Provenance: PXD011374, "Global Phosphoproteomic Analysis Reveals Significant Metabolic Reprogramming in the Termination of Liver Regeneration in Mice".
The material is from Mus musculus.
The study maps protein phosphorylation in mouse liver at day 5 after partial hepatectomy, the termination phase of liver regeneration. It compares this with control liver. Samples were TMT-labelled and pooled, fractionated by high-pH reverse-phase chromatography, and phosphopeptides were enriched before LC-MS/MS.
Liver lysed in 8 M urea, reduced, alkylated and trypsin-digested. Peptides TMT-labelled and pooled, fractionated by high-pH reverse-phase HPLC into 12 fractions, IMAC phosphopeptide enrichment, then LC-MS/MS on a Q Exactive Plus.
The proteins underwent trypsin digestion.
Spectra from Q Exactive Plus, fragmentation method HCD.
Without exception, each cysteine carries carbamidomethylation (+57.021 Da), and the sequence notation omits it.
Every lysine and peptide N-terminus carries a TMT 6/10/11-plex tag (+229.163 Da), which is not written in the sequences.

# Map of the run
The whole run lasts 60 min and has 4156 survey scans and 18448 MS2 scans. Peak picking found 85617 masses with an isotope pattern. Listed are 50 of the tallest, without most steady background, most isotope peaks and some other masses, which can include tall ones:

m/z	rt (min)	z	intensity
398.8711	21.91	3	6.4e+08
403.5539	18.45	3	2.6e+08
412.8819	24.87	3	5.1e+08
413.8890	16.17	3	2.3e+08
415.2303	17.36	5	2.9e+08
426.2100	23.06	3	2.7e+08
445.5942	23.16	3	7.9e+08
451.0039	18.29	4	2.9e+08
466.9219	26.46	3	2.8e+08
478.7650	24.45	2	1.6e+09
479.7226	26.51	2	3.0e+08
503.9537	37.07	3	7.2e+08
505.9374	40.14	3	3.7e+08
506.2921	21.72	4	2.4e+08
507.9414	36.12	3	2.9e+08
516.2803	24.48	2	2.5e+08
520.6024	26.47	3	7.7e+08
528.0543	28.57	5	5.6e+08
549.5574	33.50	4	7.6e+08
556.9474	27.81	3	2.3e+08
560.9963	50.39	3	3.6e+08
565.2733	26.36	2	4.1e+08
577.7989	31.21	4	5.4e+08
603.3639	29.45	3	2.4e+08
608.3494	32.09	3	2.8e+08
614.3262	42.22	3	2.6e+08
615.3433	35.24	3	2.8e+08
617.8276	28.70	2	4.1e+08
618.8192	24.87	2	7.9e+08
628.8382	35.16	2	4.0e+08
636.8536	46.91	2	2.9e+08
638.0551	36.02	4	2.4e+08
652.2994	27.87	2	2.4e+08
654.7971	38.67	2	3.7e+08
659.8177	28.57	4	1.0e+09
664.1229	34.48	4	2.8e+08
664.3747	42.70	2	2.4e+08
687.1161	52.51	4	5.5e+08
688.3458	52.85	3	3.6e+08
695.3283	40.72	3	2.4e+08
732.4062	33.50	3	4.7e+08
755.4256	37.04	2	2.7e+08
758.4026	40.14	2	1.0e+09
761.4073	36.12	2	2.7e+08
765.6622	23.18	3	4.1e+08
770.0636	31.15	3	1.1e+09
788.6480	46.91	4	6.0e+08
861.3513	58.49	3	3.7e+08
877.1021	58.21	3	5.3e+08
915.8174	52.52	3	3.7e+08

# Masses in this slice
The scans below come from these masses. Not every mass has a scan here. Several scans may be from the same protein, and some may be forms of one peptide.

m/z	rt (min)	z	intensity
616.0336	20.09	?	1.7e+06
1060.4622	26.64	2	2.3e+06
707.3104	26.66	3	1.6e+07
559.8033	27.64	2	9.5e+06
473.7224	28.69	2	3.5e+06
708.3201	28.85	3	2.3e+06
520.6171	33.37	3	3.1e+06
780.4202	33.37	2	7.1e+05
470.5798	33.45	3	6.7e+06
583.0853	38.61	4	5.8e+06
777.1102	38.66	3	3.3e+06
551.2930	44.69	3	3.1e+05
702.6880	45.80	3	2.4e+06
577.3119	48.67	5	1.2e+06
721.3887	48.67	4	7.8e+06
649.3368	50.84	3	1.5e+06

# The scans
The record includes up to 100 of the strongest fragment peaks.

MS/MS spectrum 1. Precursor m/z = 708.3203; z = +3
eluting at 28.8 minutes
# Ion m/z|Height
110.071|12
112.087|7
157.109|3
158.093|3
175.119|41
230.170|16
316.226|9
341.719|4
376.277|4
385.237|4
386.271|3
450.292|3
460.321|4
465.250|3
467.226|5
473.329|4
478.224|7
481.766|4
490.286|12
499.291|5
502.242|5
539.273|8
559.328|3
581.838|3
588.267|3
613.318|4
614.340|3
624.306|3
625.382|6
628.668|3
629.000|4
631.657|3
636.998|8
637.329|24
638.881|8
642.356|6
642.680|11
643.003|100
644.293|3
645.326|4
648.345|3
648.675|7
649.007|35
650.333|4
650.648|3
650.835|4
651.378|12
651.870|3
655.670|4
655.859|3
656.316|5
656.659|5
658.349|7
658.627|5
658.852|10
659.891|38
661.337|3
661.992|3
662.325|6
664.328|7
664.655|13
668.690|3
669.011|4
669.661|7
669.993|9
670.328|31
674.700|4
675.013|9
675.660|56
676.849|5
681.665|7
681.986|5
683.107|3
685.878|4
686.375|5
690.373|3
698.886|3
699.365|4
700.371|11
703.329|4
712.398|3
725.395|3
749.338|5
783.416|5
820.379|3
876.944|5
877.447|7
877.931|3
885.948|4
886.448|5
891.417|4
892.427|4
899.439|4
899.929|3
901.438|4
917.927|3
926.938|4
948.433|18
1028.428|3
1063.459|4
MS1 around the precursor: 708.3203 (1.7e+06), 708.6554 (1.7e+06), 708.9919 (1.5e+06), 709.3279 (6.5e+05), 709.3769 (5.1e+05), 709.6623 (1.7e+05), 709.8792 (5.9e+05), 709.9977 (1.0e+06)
Putative IDs:
1. RAS(+79.97)RS(+79.97)LDGAAAAESTDR (confidence 99%)
Source protein: Protein 4.1 (Epb41, P48193)
Ion assignments: 675.660 is p-H3PO4^3, 175.119 is y1, 948.433 is y10, 230.170 is intact tag, 539.273 is b7-H3PO4^2, 478.224 is y4, 112.087 is imm R-NH3, 749.338 is y7, 481.766 is b6-H3PO4^2, 341.719 is b4-H3PO4^2, 892.427 is y9 iso1, 1063.459 is y11, 891.417 is y9, 820.379 is y8, 157.109 is y1-H2O, 158.093 is y1-NH3, 624.306 is b3, 588.267 is b7^2, 386.271 is b1

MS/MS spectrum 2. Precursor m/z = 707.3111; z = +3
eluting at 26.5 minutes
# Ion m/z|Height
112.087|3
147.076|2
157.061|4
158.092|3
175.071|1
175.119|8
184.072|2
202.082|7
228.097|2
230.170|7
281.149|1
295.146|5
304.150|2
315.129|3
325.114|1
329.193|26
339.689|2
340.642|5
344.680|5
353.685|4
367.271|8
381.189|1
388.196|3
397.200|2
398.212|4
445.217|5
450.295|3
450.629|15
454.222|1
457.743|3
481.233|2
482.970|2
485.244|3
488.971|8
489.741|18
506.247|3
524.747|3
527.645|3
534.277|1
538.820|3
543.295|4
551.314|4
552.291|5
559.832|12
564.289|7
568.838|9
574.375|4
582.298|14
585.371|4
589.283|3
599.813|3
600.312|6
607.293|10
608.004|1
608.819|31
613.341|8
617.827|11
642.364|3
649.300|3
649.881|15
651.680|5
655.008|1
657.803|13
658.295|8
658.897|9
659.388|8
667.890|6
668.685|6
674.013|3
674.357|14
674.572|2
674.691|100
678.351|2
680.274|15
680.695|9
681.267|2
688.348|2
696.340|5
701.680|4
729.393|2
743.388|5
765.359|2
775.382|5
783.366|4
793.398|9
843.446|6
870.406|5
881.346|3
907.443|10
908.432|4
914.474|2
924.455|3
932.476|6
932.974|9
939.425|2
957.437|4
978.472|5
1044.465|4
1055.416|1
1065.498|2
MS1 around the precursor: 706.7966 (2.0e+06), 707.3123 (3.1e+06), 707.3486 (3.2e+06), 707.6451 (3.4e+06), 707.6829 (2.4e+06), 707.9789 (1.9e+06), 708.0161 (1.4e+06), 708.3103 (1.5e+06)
Putative IDs:
1. M(+15.99)ETVSNASSSSNPSS(+79.97)PGR (confidence 98%)
Source protein: Sister chromatid cohesion protein PDS5 homolog B (Pds5b, Q4VA53)
Ion assignments: 329.193 is y3, 680.274 is y6, 582.298 is y6-H3PO4, 607.293 is b3, 907.443 is b6, 793.398 is b5, 175.119 is y1, 230.170 is intact tag, 340.642 is y6^2, 978.472 is b7, 775.382 is b5-H2O, 870.406 is y9-H3PO4, 696.340 is y7-H3PO4, 783.366 is y8-H3PO4, 1044.465 is y11-H3PO4, 398.212 is y4-H3PO4, 957.437 is y10-H3PO4, 543.295 is b3-CH4SO, 589.283 is b3-H2O, 506.247 is b2, 485.244 is y5-H3PO4, 642.364 is b4-CH4SO, 112.087 is imm R-NH3, 158.092 is y1-NH3, 881.346 is y8, 729.393 is b5-CH4SO, 1065.498 is b8, 914.474 is b7-CH4SO, 688.348 is b4-H2O, 1055.416 is y10

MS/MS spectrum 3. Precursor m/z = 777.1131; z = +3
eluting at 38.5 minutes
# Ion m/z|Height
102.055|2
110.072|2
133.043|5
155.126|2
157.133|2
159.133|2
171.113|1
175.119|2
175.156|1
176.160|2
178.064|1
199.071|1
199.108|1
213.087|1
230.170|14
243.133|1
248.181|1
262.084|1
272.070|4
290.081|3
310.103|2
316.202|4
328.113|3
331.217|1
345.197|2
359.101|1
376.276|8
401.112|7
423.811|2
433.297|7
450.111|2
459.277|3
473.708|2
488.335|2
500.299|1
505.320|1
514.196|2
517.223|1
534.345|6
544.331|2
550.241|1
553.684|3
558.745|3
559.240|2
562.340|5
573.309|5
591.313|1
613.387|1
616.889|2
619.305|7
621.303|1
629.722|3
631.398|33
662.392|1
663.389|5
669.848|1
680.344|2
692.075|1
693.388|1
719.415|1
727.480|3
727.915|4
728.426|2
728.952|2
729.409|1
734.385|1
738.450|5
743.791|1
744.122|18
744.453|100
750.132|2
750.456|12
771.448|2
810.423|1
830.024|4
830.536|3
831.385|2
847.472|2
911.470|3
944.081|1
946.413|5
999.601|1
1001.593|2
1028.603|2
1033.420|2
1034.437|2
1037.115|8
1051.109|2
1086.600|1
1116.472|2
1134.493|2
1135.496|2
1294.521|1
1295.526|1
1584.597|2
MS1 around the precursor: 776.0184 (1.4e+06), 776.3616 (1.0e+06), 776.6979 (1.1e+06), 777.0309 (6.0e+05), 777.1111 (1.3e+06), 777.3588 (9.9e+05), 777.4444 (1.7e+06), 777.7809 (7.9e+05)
Putative IDs:
1. DLDKS(+79.97)QEEIKK (confidence 99%)
Source protein: Protein 4.1 (Epb41, P48193)
Ion assignments: 744.453 is p-H3PO4^3, 230.170 is intact tag, 376.276 is y1, 573.309 is b3, 830.024 is y8-H3PO4^2, 345.197 is b1, 771.448 is p-NH3^3, 102.055 is imm E, 423.811 is y3^2, 616.889 is y6^2, 488.335 is y4^2, 500.299 is b5-H3PO4^2, 944.081 is y10-H3PO4^2, 999.601 is b5-H3PO4
Looks chimeric with: TQCPDDSTCCELPTGK, charge 3, m/z 776.36; its peaks: 433.297 is y2, 459.277 is b2, 534.345 is y3, 619.305 is b3, 631.398 is y4, 831.385 is b5, 946.413 is b6, 1134.493 is b8, 1294.521 is b9

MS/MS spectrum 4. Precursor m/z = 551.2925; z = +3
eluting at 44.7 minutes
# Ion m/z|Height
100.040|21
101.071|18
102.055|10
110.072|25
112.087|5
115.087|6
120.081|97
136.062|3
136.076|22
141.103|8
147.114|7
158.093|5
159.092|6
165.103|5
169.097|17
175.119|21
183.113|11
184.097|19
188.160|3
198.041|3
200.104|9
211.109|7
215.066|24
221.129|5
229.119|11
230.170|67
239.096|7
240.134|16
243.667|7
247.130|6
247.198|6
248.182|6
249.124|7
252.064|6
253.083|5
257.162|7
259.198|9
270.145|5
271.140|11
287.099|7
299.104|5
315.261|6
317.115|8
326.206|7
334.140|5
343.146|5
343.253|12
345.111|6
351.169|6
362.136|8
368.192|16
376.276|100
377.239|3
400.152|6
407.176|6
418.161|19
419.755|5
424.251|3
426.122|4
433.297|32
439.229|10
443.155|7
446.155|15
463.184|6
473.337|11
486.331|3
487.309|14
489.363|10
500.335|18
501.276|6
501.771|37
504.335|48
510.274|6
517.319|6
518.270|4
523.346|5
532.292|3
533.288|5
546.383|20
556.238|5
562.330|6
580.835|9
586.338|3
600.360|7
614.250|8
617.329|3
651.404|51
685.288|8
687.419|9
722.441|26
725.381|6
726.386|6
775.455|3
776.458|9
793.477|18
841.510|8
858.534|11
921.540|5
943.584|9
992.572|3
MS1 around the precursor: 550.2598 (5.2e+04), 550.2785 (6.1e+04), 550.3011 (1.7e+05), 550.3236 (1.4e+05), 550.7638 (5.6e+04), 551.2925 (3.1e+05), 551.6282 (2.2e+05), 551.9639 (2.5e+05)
Putative IDs: no reliable match

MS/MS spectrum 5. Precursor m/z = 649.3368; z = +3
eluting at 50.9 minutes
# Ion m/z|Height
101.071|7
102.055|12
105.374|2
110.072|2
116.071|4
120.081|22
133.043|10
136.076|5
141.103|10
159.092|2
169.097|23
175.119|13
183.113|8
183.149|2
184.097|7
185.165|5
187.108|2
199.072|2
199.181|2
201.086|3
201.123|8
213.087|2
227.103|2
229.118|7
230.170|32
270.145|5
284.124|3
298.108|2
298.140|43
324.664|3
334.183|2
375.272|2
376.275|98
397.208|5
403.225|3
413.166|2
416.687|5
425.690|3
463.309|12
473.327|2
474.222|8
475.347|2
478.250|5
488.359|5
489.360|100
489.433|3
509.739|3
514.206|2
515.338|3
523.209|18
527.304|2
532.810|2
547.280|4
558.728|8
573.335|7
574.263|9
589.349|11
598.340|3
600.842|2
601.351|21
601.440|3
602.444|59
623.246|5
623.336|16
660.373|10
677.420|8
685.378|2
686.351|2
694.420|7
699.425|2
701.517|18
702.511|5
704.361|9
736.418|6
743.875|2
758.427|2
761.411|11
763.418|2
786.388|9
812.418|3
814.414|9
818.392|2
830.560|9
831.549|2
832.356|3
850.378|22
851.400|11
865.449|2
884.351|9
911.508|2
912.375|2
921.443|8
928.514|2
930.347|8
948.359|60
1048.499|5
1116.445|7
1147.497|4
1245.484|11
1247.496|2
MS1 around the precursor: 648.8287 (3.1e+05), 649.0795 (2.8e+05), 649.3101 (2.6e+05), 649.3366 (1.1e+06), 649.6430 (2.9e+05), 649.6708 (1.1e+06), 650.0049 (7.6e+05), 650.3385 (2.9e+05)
Putative IDs:
1. TM(+15.99)S(+79.97)TSDPAEVLIK (confidence 70%)
2. TM(+15.99)ST(+79.97)SDPAEVLIK (confidence 15%)
3. TM(+15.99)STS(+79.97)DPAEVLIK (confidence 5%)
4. T(+79.97)M(+15.99)STSDPAEVLIK (confidence 5%)
The peaks do not settle the modification site.
Source protein: Protein LYRIC (Mtdh, Q80WJ7)
Ion assignments for the first candidate: 489.360 is y2, 376.275 is y1, 948.359 is b6, 602.444 is y3, 298.140 is int PAE, 230.170 is intact tag, 169.097 is int PA, 850.378 is b6-H3PO4, 701.517 is y4, 102.055 is imm E, 1245.484 is b9, 141.103 is int PA-CO, 830.560 is y5, 201.123 is int EV-CO, 930.347 is b6-H2O, 1116.445 is b8, 229.118 is int EV, 397.208 is int PAEV, 478.250 is b2, 547.280 is b3-H3PO4, 1147.497 is b9-H3PO4, 284.124 is int DPA, 201.086 is int AE, 213.087 is int DP, 413.166 is int DPAE

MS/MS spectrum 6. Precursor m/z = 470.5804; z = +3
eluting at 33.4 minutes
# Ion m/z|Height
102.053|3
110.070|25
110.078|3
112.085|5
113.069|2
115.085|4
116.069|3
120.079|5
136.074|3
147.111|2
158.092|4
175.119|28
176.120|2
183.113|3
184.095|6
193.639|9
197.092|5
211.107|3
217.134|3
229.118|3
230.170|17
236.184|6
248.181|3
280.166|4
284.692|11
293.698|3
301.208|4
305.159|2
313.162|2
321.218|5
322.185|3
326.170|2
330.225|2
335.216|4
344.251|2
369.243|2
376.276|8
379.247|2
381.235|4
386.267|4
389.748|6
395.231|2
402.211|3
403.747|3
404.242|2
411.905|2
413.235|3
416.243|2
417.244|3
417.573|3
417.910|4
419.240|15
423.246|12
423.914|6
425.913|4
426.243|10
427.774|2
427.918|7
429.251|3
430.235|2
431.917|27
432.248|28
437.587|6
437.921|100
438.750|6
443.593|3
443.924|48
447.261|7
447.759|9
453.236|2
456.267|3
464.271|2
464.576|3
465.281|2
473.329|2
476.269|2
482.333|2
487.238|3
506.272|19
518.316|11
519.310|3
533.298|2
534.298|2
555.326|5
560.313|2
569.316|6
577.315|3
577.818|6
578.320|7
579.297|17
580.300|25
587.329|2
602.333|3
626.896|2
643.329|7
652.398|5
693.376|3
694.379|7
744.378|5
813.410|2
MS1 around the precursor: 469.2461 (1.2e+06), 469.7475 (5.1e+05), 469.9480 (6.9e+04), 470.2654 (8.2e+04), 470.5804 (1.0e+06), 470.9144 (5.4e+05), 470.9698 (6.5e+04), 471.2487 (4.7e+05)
Putative IDs:
1. RLS(+79.97)THSPFR (confidence 98%)
Source protein: Protein 4.1 (Epb41, P48193)
Ion assignments: 437.921 is p-H3PO4^3, 175.119 is y1, 110.070 is imm H, 506.272 is y4, 230.170 is intact tag, 419.240 is y3, 284.692 is b3-H3PO4^2, 193.639 is b1^2, 643.329 is y5, 447.261 is b6-H3PO4^2, 569.316 is b8-H3PO4^2, 112.085 is imm R-NH3, 744.378 is y6, 120.079 is imm F, 158.092 is y1-NH3, 335.216 is b4-H3PO4^2, 386.267 is b1, 402.211 is y3-NH3, 403.747 is b5-H3PO4^2, 322.185 is y2, 464.576 is p-H2O^3, 482.333 is b2-NH3, 305.159 is y2-NH3, 313.162 is y5-H2O^2, 176.120 is y1 iso1

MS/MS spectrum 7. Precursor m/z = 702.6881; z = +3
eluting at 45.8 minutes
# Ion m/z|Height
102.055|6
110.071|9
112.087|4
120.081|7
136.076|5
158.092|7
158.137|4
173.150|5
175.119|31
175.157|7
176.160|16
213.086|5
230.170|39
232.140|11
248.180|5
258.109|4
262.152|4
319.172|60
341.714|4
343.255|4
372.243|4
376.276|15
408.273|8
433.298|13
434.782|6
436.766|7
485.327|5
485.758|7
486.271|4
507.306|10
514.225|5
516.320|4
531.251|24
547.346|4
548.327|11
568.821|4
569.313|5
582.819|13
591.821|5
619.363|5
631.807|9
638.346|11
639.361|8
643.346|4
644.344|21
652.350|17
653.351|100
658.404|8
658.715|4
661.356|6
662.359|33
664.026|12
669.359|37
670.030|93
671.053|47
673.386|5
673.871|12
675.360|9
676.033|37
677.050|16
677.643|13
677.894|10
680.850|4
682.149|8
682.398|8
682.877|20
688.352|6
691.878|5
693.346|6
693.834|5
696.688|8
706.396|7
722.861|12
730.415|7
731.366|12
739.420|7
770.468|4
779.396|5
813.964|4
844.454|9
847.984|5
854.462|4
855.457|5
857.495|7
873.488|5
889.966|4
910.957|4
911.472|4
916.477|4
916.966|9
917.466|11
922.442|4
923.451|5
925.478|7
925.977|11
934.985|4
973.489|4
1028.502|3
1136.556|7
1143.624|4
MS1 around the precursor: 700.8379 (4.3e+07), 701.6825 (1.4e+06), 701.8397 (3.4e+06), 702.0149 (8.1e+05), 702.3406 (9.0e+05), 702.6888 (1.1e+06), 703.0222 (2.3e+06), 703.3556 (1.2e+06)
Putative IDs:
1. S(+79.97)KSEYELSIPDSGR (confidence 55%)
2. SKS(+79.97)EYELSIPDSGR (confidence 40%)
The peaks do not settle the modification site.
Source protein: Serine/threonine-protein kinase N2 (Pkn2, Q8BWW9)
Ion assignments for the first candidate: 670.030 is p-H3PO4^3, 319.172 is y3, 230.170 is intact tag, 175.119 is y1, 531.251 is y5, 644.344 is y6, 682.877 is b8-H3PO4^2, 582.819 is b6-H3PO4^2, 731.366 is y7, 722.861 is b8-H2O^2, 232.140 is y2, 844.454 is y8, 631.807 is b6^2, 639.361 is b7-H3PO4^2, 696.688 is p-H2O^3, 739.420 is b9-H3PO4^2, 436.766 is b4-H3PO4^2, 485.758 is b4^2, 158.092 is y1-NH3, 1136.556 is y10, 102.055 is imm E, 688.352 is b7^2, 514.225 is y5-NH3, 779.396 is b9-H2O^2, 855.457 is y13^2, 136.076 is imm Y, 112.087 is imm R-NH3, 372.243 is b3-H3PO4^2, 973.489 is y9

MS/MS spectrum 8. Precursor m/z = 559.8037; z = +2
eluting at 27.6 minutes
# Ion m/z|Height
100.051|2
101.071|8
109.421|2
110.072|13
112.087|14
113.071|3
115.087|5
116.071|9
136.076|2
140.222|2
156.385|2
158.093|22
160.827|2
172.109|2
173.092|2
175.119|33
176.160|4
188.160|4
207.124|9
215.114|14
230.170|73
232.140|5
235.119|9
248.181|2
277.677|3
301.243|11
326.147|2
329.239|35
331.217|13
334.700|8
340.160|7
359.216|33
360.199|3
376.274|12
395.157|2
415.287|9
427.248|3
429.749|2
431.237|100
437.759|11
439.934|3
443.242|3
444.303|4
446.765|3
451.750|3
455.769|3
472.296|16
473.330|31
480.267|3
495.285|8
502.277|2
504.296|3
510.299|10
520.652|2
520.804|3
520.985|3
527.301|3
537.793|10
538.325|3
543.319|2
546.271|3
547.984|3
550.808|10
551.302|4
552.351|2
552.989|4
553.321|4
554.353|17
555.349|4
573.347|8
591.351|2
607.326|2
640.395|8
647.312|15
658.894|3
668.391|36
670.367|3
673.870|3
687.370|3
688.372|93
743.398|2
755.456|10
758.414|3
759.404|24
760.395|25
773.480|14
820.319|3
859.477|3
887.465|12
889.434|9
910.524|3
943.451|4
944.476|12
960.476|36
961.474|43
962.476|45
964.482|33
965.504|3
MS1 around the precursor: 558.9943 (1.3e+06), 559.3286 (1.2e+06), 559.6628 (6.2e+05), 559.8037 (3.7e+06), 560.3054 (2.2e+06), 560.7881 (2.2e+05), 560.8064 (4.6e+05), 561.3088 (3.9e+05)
Putative IDs:
1. ELTDAQGR (confidence 99%)
Source protein: Enoyl-CoA hydratase domain-containing protein 3, mitochondrial (Echdc3, Q9D7J9)
Ion assignments: 431.237 is y4, 688.372 is b4, 230.170 is intact tag, 175.119 is y1, 359.216 is b1, 760.395 is y7, 759.404 is b5, 158.093 is y1-NH3, 472.296 is b2, 647.312 is y6, 112.087 is imm R-NH3, 215.114 is y2-NH3, 331.217 is a1, 887.465 is b6, 944.476 is b7, 550.808 is p-H2O^2, 101.071 is imm Q, 573.347 is b3, 232.140 is y2, 444.303 is a2, 859.477 is a6, 670.367 is b4-H2O, 546.271 is y5, 360.199 is y3

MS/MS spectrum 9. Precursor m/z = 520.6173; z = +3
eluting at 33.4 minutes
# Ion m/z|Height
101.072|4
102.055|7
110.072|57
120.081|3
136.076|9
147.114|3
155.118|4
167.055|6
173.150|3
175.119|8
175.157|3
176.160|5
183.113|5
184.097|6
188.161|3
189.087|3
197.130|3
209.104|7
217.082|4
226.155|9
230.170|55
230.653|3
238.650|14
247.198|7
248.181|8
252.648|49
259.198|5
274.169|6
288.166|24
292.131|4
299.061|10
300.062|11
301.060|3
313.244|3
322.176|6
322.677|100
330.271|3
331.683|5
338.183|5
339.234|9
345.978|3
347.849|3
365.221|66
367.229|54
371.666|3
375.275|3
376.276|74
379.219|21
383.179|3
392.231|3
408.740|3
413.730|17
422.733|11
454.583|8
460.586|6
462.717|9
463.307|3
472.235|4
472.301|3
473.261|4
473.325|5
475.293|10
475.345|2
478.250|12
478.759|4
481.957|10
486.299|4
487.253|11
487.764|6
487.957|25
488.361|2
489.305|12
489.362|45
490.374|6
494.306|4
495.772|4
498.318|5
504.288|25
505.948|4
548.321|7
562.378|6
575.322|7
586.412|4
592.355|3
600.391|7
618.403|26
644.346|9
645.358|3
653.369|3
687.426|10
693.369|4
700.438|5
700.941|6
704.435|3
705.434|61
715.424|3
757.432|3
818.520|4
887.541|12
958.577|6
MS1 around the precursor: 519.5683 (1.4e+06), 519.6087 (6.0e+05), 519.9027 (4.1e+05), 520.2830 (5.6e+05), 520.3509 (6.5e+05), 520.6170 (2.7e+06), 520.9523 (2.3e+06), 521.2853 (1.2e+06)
Putative IDs:
1. HHAS(+79.97)ISELK (confidence 99%)
Source protein: Protein 4.1 (Epb41, P48193)
Ion assignments: 322.677 is b4-H3PO4^2, 376.276 is y1, 705.434 is y4, 110.072 is imm H, 230.170 is intact tag, 367.229 is b1, 252.648 is b2^2, 489.362 is y2, 618.403 is y3, 504.288 is b2, 487.957 is p-H3PO4^3, 288.166 is b3^2, 379.219 is b5-H3PO4^2, 887.541 is y6-H3PO4, 422.733 is b6-H3PO4^2, 487.253 is b7-H3PO4^2, 687.426 is y4-H2O, 644.346 is b4-H3PO4, 462.717 is b6-H2O^2, 339.234 is a1, 548.321 is y8-H3PO4^2, 209.104 is int HA, 575.322 is b3, 600.391 is y3-H2O, 102.055 is imm E, 958.577 is y7-H3PO4, 818.520 is y5, 217.082 is int SE, 757.432 is b5-H3PO4, 371.666 is b4^2, 189.087 is int SE-CO

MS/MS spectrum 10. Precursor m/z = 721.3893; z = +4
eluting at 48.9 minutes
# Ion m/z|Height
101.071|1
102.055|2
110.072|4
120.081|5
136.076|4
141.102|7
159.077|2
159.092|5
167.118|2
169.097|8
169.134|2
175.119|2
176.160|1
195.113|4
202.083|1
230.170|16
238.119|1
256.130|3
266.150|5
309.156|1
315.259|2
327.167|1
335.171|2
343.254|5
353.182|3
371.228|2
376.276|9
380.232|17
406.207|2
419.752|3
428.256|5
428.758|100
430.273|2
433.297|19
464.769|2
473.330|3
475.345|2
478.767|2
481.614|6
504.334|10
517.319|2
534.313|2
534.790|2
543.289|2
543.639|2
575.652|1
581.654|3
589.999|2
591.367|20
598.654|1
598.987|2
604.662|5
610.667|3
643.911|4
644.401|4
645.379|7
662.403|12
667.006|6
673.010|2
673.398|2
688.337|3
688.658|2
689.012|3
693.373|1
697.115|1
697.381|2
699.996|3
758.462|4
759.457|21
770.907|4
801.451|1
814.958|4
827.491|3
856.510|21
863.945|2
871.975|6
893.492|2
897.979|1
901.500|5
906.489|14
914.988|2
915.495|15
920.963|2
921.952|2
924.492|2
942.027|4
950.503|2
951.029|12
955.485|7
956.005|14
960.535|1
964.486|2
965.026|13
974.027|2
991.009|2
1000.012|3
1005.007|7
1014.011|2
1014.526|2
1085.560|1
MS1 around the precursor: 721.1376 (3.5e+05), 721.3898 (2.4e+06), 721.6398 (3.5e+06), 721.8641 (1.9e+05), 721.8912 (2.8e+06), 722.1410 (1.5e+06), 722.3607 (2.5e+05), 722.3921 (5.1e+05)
Putative IDs:
1. LSSQLS(+79.97)EEKWNSVPPASAGK (confidence 99%)
Source protein: Protein LYRIC (Mtdh, Q80WJ7)
Ion assignments: 428.758 is y7^2, 759.457 is y6, 856.510 is y7, 591.367 is y4, 433.297 is y2, 380.232 is y6^2, 230.170 is intact tag, 915.495 is b12-H3PO4^2, 965.026 is b13-H3PO4^2, 662.403 is y5, 504.334 is y3, 376.276 is y1, 169.097 is int PA, 141.102 is int PA-CO, 955.485 is b12-H2O^2, 645.379 is b4, 1005.007 is b13-H2O^2, 871.975 is b11-H3PO4^2, 266.150 is int PPA, 159.092 is imm W, 343.254 is b1, 770.907 is b9^2, 758.462 is b5, 814.958 is b10-H3PO4^2, 195.113 is int PP, 353.182 is int PPAS, 256.130 is int PAS, 419.752 is y7-H2O^2, 159.077 is int AS, 167.118 is int PP-CO, 964.486 is b12^2, 371.228 is y6-H2O^2, 102.055 is imm E, 517.319 is b3, 920.963 is b11^2, 315.259 is a1, 1014.011 is b13^2, 863.945 is b10^2, 202.083 is int NS, 1085.560 is b8-H3PO4, 101.071 is imm Q, 238.119 is int PAS-H2O, 327.167 is int PASA

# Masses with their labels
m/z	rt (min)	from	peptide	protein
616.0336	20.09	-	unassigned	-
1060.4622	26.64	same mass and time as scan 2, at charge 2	M(+15.99)ETVSNASSSSNPSS(+79.97)PGR	Pds5b
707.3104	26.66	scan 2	M(+15.99)ETVSNASSSSNPSS(+79.97)PGR	Pds5b
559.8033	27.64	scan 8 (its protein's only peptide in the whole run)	ELTDAQGR	Echdc3 (rests on one peptide)
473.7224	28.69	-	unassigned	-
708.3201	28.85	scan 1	RAS(+79.97)RS(+79.97)LDGAAAAESTDR	Epb41
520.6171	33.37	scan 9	HHAS(+79.97)ISELK	Epb41
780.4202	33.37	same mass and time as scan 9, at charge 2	HHAS(+79.97)ISELK	Epb41
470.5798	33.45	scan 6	RLS(+79.97)THSPFR	Epb41
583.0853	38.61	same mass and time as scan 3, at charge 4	DLDKS(+79.97)QEEIKK	Epb41
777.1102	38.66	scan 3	DLDKS(+79.97)QEEIKK	Epb41
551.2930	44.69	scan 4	unassigned	-
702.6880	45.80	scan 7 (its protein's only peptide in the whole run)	S(+79.97)KSEYELSIPDSGR (site uncertain)	Pkn2 (rests on one peptide)
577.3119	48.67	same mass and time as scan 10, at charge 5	LSSQLS(+79.97)EEKWNSVPPASAGK	Mtdh
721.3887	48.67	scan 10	LSSQLS(+79.97)EEKWNSVPPASAGK	Mtdh
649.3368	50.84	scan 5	TM(+15.99)S(+79.97)TSDPAEVLIK (site uncertain)	Mtdh

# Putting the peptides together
- Scans 1, 3, 6 and 9: 4 peptides of Protein 4.1 (Epb41, P48193). These scans cover residues 539-555, 664-683 and 701-709 of its 858 residues.
- Scans 5 and 10: 2 peptides of Protein LYRIC (Mtdh, Q80WJ7). These scans cover residues 292-311 and 489-501 of its 579 residues.